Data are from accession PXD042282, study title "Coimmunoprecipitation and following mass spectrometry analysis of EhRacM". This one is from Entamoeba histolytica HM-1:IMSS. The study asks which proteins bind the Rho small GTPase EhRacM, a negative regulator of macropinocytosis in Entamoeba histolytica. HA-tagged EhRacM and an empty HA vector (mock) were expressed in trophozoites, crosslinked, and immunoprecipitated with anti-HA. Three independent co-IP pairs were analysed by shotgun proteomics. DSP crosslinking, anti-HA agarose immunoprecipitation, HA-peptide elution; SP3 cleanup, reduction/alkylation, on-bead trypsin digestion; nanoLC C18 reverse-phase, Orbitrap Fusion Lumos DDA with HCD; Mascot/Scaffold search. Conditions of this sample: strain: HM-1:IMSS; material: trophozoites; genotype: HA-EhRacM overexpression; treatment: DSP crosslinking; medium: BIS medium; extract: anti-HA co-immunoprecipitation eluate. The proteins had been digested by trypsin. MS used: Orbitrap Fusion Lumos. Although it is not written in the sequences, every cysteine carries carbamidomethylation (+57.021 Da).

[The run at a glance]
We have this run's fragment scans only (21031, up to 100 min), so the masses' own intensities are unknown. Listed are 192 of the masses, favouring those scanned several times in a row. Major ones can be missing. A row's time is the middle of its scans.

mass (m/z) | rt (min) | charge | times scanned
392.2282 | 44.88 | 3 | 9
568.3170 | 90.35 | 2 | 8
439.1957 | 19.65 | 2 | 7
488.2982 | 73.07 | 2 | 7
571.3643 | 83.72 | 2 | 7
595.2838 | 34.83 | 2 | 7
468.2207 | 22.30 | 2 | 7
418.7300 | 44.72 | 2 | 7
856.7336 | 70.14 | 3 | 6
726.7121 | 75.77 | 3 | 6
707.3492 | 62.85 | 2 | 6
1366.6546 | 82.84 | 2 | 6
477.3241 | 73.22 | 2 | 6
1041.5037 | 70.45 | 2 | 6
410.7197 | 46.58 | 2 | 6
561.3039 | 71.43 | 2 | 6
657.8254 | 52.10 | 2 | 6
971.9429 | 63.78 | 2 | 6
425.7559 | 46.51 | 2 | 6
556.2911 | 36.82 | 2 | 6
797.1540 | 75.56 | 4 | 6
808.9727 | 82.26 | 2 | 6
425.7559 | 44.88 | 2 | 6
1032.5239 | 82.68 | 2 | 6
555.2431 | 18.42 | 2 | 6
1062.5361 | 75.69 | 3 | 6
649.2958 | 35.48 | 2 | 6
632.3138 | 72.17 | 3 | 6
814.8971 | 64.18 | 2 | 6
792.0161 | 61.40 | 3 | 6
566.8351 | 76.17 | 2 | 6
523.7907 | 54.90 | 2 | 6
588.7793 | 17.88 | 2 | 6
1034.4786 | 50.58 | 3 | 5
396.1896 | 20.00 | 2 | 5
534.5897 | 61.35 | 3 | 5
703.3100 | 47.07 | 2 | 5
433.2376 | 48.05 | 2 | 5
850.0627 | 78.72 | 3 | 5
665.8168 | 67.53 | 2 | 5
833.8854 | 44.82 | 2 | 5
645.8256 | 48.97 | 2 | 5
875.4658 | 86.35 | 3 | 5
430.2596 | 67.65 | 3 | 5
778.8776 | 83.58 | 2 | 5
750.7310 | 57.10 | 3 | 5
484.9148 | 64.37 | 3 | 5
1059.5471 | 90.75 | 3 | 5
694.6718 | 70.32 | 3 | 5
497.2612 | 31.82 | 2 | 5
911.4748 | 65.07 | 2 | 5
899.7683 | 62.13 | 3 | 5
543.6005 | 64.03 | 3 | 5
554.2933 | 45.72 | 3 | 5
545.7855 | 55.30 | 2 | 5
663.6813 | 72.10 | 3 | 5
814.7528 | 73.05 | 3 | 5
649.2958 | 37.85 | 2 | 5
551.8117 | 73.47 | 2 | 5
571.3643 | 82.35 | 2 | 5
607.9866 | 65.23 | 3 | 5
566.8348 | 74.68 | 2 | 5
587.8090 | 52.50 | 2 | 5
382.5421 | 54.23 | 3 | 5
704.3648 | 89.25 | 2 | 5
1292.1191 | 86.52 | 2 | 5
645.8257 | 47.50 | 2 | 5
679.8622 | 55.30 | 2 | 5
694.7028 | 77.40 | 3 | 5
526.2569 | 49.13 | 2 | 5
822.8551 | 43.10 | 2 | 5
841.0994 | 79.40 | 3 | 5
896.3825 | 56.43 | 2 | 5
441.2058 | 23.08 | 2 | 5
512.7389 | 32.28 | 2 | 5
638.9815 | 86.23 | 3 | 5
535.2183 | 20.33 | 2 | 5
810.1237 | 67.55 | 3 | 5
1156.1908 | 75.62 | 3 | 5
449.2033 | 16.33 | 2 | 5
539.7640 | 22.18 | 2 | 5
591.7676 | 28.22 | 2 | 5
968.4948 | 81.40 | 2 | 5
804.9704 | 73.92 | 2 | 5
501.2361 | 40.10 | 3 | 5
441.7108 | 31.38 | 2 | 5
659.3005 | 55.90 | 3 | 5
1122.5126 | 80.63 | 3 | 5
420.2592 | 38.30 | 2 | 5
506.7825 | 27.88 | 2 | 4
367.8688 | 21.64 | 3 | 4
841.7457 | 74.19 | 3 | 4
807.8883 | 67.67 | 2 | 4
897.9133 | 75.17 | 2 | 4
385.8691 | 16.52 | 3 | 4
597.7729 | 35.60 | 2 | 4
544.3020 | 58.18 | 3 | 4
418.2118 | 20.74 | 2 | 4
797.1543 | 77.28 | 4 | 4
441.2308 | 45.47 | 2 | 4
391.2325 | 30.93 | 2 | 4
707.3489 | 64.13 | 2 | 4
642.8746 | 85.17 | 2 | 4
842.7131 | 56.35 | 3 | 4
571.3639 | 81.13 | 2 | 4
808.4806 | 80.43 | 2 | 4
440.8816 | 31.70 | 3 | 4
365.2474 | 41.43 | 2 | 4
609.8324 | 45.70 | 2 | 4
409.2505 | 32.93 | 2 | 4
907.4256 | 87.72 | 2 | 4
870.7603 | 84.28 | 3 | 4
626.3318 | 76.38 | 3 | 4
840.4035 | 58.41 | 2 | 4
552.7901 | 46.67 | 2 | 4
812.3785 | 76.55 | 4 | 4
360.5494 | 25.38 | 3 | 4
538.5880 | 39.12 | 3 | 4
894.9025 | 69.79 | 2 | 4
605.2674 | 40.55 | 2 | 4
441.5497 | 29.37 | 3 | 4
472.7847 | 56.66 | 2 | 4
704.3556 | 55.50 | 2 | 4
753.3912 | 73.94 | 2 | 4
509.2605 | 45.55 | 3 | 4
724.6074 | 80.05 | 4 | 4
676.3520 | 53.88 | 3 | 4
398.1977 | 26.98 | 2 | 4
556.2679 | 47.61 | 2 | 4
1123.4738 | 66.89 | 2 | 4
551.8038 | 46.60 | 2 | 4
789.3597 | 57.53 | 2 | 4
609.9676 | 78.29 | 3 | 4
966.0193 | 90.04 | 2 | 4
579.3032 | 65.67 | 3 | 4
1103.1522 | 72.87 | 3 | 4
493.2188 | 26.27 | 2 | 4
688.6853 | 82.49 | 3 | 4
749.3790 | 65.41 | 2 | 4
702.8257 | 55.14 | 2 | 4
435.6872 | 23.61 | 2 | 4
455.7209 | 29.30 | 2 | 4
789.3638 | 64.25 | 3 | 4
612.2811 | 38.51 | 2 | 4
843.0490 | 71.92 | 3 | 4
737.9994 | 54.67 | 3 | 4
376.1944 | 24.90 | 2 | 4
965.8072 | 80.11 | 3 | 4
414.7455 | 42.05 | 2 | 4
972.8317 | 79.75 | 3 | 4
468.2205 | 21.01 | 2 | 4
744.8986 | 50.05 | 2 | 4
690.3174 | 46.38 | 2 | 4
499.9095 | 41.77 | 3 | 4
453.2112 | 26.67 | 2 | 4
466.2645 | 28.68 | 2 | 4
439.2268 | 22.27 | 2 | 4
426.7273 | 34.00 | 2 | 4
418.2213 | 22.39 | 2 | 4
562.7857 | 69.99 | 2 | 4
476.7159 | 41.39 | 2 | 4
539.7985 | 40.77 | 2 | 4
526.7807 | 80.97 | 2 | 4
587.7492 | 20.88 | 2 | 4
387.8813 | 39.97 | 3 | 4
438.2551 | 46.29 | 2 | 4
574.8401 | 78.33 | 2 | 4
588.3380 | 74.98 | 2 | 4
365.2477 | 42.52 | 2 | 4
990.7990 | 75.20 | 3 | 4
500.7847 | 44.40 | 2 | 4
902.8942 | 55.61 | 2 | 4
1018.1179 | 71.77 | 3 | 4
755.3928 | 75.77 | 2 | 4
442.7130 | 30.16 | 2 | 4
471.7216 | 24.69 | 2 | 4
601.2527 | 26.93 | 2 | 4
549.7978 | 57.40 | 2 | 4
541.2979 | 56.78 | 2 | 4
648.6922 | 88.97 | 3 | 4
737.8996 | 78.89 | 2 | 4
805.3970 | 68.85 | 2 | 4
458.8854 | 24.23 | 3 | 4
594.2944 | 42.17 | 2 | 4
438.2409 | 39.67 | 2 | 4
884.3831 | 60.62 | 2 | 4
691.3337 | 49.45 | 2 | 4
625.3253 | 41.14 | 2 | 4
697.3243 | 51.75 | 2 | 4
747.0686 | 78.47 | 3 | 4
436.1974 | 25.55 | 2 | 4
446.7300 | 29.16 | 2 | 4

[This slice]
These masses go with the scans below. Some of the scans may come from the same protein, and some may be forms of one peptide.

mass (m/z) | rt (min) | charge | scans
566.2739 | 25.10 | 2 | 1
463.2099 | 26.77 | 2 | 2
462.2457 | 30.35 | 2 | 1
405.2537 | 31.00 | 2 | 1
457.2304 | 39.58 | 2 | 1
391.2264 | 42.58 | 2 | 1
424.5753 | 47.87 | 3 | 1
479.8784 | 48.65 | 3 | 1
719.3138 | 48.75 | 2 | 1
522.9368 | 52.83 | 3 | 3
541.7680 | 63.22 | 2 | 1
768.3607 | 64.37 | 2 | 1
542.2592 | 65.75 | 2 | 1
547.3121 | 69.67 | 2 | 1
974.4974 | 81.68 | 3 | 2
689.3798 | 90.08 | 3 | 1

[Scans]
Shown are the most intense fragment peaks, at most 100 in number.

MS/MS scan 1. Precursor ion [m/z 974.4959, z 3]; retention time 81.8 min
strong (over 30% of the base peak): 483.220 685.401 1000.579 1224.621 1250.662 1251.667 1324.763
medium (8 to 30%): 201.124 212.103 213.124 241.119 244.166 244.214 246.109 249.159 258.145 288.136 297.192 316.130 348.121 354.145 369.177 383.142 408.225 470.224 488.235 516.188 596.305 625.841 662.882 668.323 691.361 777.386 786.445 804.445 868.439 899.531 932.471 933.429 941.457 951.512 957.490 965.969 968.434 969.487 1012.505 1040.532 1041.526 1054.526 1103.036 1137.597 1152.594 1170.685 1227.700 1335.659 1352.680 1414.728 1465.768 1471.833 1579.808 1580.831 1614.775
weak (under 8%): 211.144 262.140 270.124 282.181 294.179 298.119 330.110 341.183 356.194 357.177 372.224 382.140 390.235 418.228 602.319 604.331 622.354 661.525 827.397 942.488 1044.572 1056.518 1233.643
Call: SGTIEINELM[+15.9949]M[+15.9949]AQFPGGITLTPQTALR
Match confidence: very likely
Protein: EF-hand calcium-binding domain containing protein (EHI_197510, C4LVG7)
Interpreted peaks: 212.103 int PGG; 246.109 b3; 341.183 b4-H2O; 357.177 int EIN; 470.224 b5-H2O; 488.235 b5; 662.882 y13++; 685.401 y6; 786.445 y7; 899.531 y8; 957.490 b9; 1000.579 y9; 1040.532 b10-CH4SO; 1170.685 y11; 1227.700 y12; 1324.763 y13; 1471.833 y14

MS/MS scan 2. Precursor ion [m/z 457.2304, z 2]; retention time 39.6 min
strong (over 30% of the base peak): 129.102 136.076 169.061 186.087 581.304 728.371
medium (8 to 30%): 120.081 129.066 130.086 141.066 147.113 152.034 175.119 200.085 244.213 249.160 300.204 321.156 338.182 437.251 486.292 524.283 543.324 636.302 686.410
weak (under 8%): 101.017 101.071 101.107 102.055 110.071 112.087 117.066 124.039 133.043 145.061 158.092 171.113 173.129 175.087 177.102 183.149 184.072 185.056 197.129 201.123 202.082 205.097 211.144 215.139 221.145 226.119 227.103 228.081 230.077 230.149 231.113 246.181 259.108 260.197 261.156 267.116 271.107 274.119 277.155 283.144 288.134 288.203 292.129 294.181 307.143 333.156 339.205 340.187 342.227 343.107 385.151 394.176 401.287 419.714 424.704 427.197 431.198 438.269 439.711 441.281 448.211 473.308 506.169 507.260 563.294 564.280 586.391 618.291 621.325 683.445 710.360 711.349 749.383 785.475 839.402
Call: GQFGSVYR
Match confidence: near certain
Protein: Protein kinase, putative (EHI_141930, C4LW39)
Interpreted peaks: 101.071 immonium Q; 112.087 immonium R-NH3; 117.066 int GS-CO; 120.081 immonium F; 136.076 immonium Y; 145.061 int GS; 158.092 a2; 169.061 b2-NH3; 175.119 y1; 177.102 int FG-CO; 186.087 b2; 205.097 int FG; 274.119 int FGS-H2O; 292.129 int FGS; 321.156 y2-NH3; 333.156 b3; 338.182 y2; 419.714 y7-H2O++; 437.251 y3; 507.260 y4-NH3; 524.283 y4; 563.294 y5-H2O; 564.280 y5-NH3; 581.304 y5; 710.360 y6-H2O; 711.349 y6-NH3; 728.371 y6; 839.402 y7-NH3

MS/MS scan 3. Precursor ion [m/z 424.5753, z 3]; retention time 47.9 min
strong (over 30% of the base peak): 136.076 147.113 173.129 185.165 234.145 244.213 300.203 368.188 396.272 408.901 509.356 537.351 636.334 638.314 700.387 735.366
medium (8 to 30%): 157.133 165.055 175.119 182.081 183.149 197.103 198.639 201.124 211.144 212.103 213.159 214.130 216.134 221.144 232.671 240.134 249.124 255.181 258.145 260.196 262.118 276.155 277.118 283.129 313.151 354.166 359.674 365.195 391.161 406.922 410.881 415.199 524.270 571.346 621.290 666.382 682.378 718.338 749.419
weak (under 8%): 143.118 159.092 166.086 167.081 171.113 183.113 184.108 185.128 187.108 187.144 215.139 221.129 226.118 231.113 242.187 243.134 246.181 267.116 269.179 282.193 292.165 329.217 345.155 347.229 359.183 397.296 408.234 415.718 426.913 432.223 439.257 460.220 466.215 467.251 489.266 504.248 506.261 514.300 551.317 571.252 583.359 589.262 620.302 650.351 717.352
Call: GRPILPNTFEK
Match confidence: near certain
Protein: Protein kinase, putative (EHI_141930, C4LW39)
Interpreted peaks: 147.113 y1; 197.103 b2-NH3; 214.130 b2; 258.145 y2-H2O; 269.179 b5++; 276.155 y2; 313.151 int PNT; 359.183 y6-H2O++; 359.674 y6-NH3++; 368.188 y6++; 460.220 int PNTF; 506.261 y4-H2O; 509.356 a5; 524.270 y4; 537.351 b5; 589.262 int PNTFE; 620.302 y5-H2O; 621.290 y5-NH3; 638.314 y5; 717.352 y6-H2O; 718.338 y6-NH3; 735.366 y6

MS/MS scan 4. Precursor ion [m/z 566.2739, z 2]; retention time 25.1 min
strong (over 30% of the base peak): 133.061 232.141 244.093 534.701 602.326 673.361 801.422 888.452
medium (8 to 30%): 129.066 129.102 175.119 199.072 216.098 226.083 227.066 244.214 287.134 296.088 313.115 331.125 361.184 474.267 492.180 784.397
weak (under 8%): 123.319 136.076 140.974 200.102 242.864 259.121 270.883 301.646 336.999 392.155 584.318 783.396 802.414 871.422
Call: DQSQAQLEGR
Match confidence: near certain
Protein: Protein kinase, putative (EHI_141930, C4LW39)
Interpreted peaks: 175.119 y1; 200.102 int QA; 216.098 a2; 226.083 b2-H2O; 227.066 b2-NH3; 232.141 y2; 244.093 b2; 287.134 int SQA; 313.115 b3-H2O; 331.125 b3; 361.184 y3; 474.267 y4; 584.318 y5-H2O; 602.326 y5; 673.361 y6; 784.397 y7-NH3; 801.422 y7; 871.422 y8-NH3; 888.452 y8

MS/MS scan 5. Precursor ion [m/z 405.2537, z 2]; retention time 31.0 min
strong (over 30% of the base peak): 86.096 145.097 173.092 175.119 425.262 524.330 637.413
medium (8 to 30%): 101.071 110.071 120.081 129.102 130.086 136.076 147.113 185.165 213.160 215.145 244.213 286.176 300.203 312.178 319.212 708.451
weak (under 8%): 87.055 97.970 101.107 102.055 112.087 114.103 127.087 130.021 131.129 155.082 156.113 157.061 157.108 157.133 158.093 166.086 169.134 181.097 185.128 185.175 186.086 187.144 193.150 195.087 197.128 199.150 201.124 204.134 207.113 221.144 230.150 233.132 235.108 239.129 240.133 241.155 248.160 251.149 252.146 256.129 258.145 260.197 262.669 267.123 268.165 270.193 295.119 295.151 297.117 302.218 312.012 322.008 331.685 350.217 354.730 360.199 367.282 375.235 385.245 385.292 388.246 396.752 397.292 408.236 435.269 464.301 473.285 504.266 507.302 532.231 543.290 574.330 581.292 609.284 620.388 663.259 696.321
Call: TAIVLHR
Match confidence: near certain
Protein: EF-hand calcium-binding domain containing protein (EHI_197510, C4LVG7)
Interpreted peaks: 86.096 immonium L/I; 110.071 immonium H; 112.087 immonium R-NH3; 145.097 a2; 155.082 b2-H2O; 157.108 y1-H2O; 157.133 int AI-CO; 158.093 y1-NH3; 173.092 b2; 175.119 y1; 185.128 int AI; 185.165 int IV-CO; 213.160 int IV; 251.149 int LH; 262.669 y4++; 268.165 b3-H2O; 286.176 b3; 295.151 y2-NH3; 312.178 y2; 319.212 y5++; 350.217 int VLH; 354.730 y6++; 385.245 b4; 408.236 y3-NH3; 425.262 y3; 507.302 y4-NH3; 524.330 y4; 620.388 y5-NH3; 637.413 y5; 708.451 y6

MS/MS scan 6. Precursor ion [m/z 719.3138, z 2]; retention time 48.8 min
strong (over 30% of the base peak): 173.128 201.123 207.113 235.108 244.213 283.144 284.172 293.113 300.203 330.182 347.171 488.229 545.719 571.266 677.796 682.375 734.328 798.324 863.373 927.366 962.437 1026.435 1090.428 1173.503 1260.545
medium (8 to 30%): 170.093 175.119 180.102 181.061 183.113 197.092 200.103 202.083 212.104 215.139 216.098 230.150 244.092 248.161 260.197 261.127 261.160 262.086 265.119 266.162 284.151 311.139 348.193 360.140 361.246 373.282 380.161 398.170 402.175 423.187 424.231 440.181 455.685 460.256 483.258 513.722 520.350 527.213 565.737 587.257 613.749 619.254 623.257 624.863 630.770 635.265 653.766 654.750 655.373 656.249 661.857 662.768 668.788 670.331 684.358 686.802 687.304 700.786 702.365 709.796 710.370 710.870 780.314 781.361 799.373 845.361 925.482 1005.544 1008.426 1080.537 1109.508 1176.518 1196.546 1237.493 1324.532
Call: ISFYEYM[+15.9949]GM[+15.9949]HK
Match confidence: near certain
Protein: EF-hand calcium-binding domain containing protein (EHI_197510, C4LVG7)
Interpreted peaks: 173.128 a2; 183.113 b2-H2O; 201.123 b2; 266.162 y2-H2O; 284.172 y2; 330.182 b3-H2O; 348.193 b3; 380.161 int SFY-H2O; 398.170 int SFY; 424.231 y4-CH4SO; 440.181 int FYE; 488.229 y4; 513.722 y8-CH4SO++; 527.213 int SFYE; 545.719 y8++; 571.266 y5-CH4SO; 587.257 y9-CH4SO++; 619.254 y9++; 630.770 y10-CH4SO++; 635.265 y5; 653.766 y10-H2O++; 662.768 y10++; 734.328 y6-CH4SO; 798.324 y6; 863.373 y7-CH4SO; 927.366 y7; 1026.435 y8-CH4SO; 1090.428 y8; 1173.503 y9-CH4SO; 1237.493 y9; 1324.532 y10

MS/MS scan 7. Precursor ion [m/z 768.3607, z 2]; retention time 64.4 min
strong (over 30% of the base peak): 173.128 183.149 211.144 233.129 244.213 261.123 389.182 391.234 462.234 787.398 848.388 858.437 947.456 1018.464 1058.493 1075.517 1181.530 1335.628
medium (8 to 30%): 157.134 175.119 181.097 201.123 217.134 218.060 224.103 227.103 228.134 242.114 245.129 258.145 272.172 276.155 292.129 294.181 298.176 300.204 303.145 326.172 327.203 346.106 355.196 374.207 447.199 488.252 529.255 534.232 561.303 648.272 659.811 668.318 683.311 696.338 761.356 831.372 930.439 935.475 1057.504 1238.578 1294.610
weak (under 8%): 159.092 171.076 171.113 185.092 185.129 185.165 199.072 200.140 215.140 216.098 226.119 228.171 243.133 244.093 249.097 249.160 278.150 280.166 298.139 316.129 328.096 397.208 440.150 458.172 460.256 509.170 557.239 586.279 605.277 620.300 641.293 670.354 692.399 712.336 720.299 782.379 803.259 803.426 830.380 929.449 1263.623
Call: GSPLYCAPEVWEK
Match confidence: near certain
Protein: Protein kinase, putative (EHI_141930, C4LW39)
Interpreted peaks: 159.092 immonium W; 224.103 b3-H2O; 242.114 b3; 258.145 y2-H2O; 276.155 y2; 327.203 a4; 355.196 b4; 462.234 y3; 561.303 y4; 696.338 y11++; 787.398 y6; 858.437 y7; 1018.464 y8; 1181.530 y9; 1294.610 y10

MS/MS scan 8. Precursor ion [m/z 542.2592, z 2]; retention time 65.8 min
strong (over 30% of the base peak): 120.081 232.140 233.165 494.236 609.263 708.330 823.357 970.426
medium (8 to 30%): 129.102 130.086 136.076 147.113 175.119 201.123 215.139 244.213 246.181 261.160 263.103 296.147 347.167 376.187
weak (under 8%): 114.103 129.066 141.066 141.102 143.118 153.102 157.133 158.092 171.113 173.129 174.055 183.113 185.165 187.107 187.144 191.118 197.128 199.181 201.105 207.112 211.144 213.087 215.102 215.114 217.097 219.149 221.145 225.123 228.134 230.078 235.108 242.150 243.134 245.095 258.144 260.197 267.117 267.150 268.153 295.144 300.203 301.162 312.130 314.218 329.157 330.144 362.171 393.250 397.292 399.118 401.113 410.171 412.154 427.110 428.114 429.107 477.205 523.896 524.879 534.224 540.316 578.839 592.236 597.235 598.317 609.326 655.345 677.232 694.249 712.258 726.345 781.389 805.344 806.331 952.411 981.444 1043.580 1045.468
Call: IFDVDFN[+0.9840]GR
Match confidence: near certain
Protein: EF-hand calcium-binding domain containing protein (EHI_197510, C4LVG7)
Interpreted peaks: 120.081 immonium F; 158.092 y1-NH3; 175.119 y1; 187.107 int DV-CO; 215.102 int DV; 215.114 y2-NH3; 232.140 y2; 233.165 a2; 235.108 int FD-CO; 261.160 b2; 263.103 int FD; 329.157 y3-H2O; 330.144 y3-NH3; 347.167 y3; 362.171 int FDV; 376.187 b3; 477.205 y4-NH3; 494.236 y4; 592.236 y5-NH3; 609.263 y5; 708.330 y6; 805.344 y7-H2O; 806.331 y7-NH3; 823.357 y7; 952.411 y8-H2O; 970.426 y8

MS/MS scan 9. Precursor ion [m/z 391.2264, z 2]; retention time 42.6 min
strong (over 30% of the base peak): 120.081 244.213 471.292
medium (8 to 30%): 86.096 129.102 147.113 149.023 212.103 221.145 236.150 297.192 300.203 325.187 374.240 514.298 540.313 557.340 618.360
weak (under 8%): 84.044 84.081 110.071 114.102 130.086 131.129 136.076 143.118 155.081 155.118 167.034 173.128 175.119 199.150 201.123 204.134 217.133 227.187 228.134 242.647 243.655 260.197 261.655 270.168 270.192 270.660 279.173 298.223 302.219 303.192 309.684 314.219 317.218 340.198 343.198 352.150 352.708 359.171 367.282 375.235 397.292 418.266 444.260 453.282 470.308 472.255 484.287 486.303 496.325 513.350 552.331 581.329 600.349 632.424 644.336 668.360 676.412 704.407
Call: LSYTLGK
Match confidence: very likely
Protein: Protein kinase, putative (EHI_141930, C4LW39)
Interpreted peaks: 84.081 immonium K-NH3; 86.096 immonium L/I; 129.102 y1-H2O; 130.086 y1-NH3; 136.076 immonium Y; 147.113 y1; 173.128 a2; 201.123 b2; 204.134 y2; 317.218 y3; 418.266 y4; 581.329 y5; 668.360 y6

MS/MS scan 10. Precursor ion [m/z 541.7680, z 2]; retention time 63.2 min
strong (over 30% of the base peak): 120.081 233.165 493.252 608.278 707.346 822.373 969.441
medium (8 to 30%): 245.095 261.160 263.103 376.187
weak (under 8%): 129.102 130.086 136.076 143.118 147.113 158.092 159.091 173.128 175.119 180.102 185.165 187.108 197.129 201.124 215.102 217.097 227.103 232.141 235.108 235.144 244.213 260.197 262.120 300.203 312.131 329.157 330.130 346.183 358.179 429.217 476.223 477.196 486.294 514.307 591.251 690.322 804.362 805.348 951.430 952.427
Against scan 8, this peptide measures about 0.98 Da lighter. Shared peaks include scan 8's b2, b3, y1 and y2. Shifted by that mass: that scan's y3 to 346.183, y4 to 493.252, y5 to 608.278, y6 to 707.346, y7 to 822.373.
Call: IFDVDFNGR
Match confidence: near certain
Protein: EF-hand calcium-binding domain containing protein (EHI_197510, C4LVG7)
Interpreted peaks: 120.081 immonium F; 158.092 y1-NH3; 175.119 y1; 187.108 int DV-CO; 215.102 int DV; 232.141 y2; 233.165 a2; 235.108 int FD-CO; 261.160 b2; 262.120 int FN; 263.103 int FD; 329.157 y3-NH3; 330.130 int DVD; 346.183 y3; 358.179 b3-H2O; 376.187 b3; 476.223 y4-NH3; 477.196 int FDVD; 493.252 y4; 591.251 y5-NH3; 608.278 y5; 690.322 y6-NH3; 707.346 y6; 804.362 y7-H2O; 805.348 y7-NH3; 822.373 y7; 951.430 y8-H2O; 952.427 y8-H2O 13C; 969.441 y8

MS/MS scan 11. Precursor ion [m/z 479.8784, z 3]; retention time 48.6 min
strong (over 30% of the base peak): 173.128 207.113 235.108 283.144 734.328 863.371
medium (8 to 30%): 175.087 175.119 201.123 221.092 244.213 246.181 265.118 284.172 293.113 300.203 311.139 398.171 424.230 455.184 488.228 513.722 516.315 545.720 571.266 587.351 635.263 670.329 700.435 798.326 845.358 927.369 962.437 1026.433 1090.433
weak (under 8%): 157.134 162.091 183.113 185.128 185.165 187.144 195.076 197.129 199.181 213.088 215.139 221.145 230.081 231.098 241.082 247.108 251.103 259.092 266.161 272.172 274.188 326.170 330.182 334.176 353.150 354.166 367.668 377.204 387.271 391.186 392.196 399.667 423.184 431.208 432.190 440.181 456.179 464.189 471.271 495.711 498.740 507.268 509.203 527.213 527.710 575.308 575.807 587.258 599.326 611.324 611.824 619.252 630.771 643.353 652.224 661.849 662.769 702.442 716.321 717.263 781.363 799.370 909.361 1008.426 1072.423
Same neutral mass as scan 6, at another charge and at about the same time. Shared peaks include that scan's y4, y5, y6, y7, y8, y8++, y9++ and y10++.
Call: ISFYEYM[+15.9949]GM[+15.9949]HK
Match confidence: near certain
Protein: EF-hand calcium-binding domain containing protein (EHI_197510, C4LVG7)
Interpreted peaks: 173.128 a2; 183.113 b2-H2O; 201.123 b2; 266.161 y2-H2O; 284.172 y2; 330.182 b3-H2O; 367.668 y6-CH4SO++; 398.171 int SFY; 399.667 y6++; 424.230 y4-CH4SO; 431.208 y3; 432.190 y7-CH4SO++; 440.181 int FYE; 455.184 y7-H2O++; 456.179 int YEY; 464.189 y7++; 488.228 y4; 513.722 y8-CH4SO++; 527.213 int SFYE; 545.720 y8++; 571.266 y5-CH4SO; 587.258 y9-CH4SO++; 619.252 y9++; 630.771 y10-CH4SO++; 635.263 y5; 662.769 y10++; 734.328 y6-CH4SO; 798.326 y6; 863.371 y7-CH4SO; 909.361 y7-H2O; 927.369 y7; 1026.433 y8-CH4SO; 1072.423 y8-H2O; 1090.433 y8

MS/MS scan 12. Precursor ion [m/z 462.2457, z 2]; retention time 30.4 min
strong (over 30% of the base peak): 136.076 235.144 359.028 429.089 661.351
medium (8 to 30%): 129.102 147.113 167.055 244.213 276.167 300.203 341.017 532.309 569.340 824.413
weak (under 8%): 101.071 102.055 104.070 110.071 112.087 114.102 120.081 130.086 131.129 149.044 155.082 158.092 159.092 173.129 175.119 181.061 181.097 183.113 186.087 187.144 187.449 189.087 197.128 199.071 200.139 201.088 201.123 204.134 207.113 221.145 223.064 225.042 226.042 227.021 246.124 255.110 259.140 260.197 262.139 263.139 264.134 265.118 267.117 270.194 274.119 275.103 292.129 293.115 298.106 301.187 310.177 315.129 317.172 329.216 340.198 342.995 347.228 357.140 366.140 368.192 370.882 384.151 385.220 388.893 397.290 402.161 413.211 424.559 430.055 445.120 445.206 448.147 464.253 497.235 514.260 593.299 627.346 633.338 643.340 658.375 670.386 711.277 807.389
Call: VYEANSLK
Match confidence: near certain
Protein: Protein kinase, putative (EHI_141930, C4LW39)
Interpreted peaks: 102.055 immonium E; 129.102 y1-H2O; 130.086 y1-NH3; 136.076 immonium Y; 147.113 y1; 235.144 a2; 260.197 y2; 263.139 b2; 315.129 int EAN; 329.216 y3-H2O; 347.228 y3; 402.161 int EANS; 445.206 b4-H2O; 532.309 y5; 643.340 y6-H2O; 661.351 y6; 807.389 y7-NH3; 824.413 y7

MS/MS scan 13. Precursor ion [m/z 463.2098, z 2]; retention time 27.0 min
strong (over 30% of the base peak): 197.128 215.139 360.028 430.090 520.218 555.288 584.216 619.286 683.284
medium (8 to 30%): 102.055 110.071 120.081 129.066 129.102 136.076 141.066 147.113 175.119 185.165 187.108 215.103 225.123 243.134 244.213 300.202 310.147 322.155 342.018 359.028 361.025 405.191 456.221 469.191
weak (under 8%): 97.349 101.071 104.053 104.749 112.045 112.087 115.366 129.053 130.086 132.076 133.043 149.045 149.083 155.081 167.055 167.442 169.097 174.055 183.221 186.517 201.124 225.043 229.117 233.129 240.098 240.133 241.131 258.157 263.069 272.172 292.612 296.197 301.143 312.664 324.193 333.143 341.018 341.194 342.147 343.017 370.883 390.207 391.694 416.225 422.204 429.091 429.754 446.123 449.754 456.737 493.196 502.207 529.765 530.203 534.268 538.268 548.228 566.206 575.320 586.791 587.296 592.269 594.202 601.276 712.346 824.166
Call: ELVDM[+15.9949]M[+15.9949]R
Match confidence: near certain
Protein: Protein kinase, putative (EHI_141930, C4LW39)
Interpreted peaks: 102.055 a1; 104.053 immonium M; 112.087 immonium R-NH3; 175.119 y1; 215.139 a2; 225.123 b2-H2O; 243.134 b2; 258.157 y2-CH4SO; 292.612 y4++; 310.147 y5-CH4SO++; 322.155 y2; 324.193 b3-H2O; 333.143 y5-H2O++; 342.147 y5++; 405.191 y3-CH4SO; 469.191 y3; 520.218 y4-CH4SO; 566.206 y4-H2O; 584.216 y4; 619.286 y5-CH4SO; 683.284 y5

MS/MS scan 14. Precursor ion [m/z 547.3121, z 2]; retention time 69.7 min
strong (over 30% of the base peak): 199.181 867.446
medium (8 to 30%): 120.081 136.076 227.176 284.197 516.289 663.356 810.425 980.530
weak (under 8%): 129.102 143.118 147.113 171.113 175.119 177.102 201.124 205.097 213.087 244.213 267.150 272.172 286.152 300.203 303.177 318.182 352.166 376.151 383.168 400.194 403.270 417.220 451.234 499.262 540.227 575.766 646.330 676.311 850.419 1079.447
Call: ILGFFVNQR
Match confidence: near certain
Protein: EF-hand calcium-binding domain containing protein (EHI_197510, C4LVG7)
Interpreted peaks: 120.081 immonium F; 143.118 int LG-CO; 171.113 int LG; 175.119 y1; 177.102 int GF-CO; 199.181 a2; 205.097 int GF; 227.176 b2; 284.197 b3; 286.152 y2-NH3; 303.177 y2; 318.182 int LGF; 352.166 int GFF; 400.194 y3-NH3; 417.220 y3; 451.234 int GFFV; 499.262 y4-NH3; 516.289 y4; 646.330 y5-NH3; 663.356 y5; 810.425 y6; 850.419 y7-NH3; 867.446 y7; 980.530 y8

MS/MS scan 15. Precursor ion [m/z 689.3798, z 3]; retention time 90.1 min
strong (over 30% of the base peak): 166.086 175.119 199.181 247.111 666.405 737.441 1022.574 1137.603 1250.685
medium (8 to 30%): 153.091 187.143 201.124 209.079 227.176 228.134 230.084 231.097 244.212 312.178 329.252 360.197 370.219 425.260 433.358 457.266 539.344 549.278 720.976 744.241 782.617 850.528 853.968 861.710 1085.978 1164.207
Call: VM[+15.9949]LITELLDGDLAQLIHR
Match confidence: near certain
Protein: Protein kinase, putative (EHI_141930, C4LW39)
Interpreted peaks: 175.119 y1; 199.181 int LI-CO; 227.176 int LI; 231.097 int TE; 247.111 b2; 312.178 y2; 360.197 b3; 425.260 y3; 457.266 int LITE; 666.405 y5; 737.441 y6; 850.528 y7; 853.968 y15++; 1022.574 y9; 1137.603 y10; 1250.685 y11

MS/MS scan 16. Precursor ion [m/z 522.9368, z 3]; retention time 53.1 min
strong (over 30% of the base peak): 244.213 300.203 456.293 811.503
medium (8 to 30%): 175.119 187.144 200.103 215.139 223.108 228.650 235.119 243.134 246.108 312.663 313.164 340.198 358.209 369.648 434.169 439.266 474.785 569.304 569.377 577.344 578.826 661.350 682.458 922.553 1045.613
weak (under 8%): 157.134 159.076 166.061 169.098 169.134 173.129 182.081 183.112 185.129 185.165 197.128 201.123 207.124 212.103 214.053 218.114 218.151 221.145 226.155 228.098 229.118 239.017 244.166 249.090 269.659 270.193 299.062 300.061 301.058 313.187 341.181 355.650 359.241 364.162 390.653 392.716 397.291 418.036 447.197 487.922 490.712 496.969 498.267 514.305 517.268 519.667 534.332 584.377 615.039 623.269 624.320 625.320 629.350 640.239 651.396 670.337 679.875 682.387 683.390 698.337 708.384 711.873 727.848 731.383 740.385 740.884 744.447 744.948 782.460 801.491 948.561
Call: SGTM[+15.9949]EPHEIIPALR
Match confidence: near certain
Protein: EF-hand calcium-binding domain containing protein (EHI_197510, C4LVG7)
Interpreted peaks: 175.119 y1; 218.114 a3; 228.098 b3-H2O; 228.650 y4++; 246.108 b3; 270.193 y2-H2O; 359.241 y3; 364.162 int EPH; 369.648 b7-H2O++; 434.169 b8-H2O++; 439.266 y4-NH3; 456.293 y4; 474.785 y8++; 490.712 b9-H2O++; 514.305 y9-H2O++; 569.377 y5; 578.826 y10-H2O++; 629.350 y11-CH4SO++; 661.350 y11++; 679.875 y12-CH4SO++; 682.458 y6; 708.384 y13-CH4SO++; 711.873 y12++; 731.383 y13-H2O++; 740.385 y13++; 740.884 y13++ 13C; 811.503 y7; 948.561 y8; 1045.613 y9

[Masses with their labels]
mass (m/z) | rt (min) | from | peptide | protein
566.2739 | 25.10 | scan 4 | DQSQAQLEGR | Protein kinase, putative (C4LW39)
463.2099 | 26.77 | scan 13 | ELVDM[+15.9949]M[+15.9949]R | Protein kinase, putative (C4LW39)
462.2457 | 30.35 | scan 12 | VYEANSLK | Protein kinase, putative (C4LW39)
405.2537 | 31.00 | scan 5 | TAIVLHR | EF-hand calcium-binding domain containing protein (C4LVG7)
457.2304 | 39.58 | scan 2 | GQFGSVYR | Protein kinase, putative (C4LW39)
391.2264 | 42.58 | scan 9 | LSYTLGK | Protein kinase, putative (C4LW39)
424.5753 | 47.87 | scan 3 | GRPILPNTFEK | Protein kinase, putative (C4LW39)
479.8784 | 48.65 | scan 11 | ISFYEYM[+15.9949]GM[+15.9949]HK | EF-hand calcium-binding domain containing protein (C4LVG7)
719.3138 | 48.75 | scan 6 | ISFYEYM[+15.9949]GM[+15.9949]HK | EF-hand calcium-binding domain containing protein (C4LVG7)
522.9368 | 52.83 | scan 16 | SGTM[+15.9949]EPHEIIPALR | EF-hand calcium-binding domain containing protein (C4LVG7)
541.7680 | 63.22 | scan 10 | IFDVDFNGR | EF-hand calcium-binding domain containing protein (C4LVG7)
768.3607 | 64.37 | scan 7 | GSPLYCAPEVWEK | Protein kinase, putative (C4LW39)
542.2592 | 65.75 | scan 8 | IFDVDFN[+0.9840]GR | EF-hand calcium-binding domain containing protein (C4LVG7)
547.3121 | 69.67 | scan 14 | ILGFFVNQR | EF-hand calcium-binding domain containing protein (C4LVG7)
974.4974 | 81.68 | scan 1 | SGTIEINELM[+15.9949]M[+15.9949]AQFPGGITLTPQTALR | EF-hand calcium-binding domain containing protein (C4LVG7)
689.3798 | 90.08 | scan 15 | VM[+15.9949]LITELLDGDLAQLIHR | Protein kinase, putative (C4LW39)

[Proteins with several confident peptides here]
- Scans 1, 5, 6, 8, 10, 11, 14 and 16: 6 peptides of EF-hand calcium-binding domain containing protein (EHI_197510, C4LVG7). These scans cover residues 109-135, 139-158 and 175-204 of its 264 residues.
- Scans 2, 3, 4, 7, 9, 12, 13 and 15: 8 peptides of Protein kinase, putative (EHI_141930, C4LW39). These scans cover residues 32-39, 93-110, 187-199, 242-252, 315-321, 417-426 and 479-493 of its 511 residues.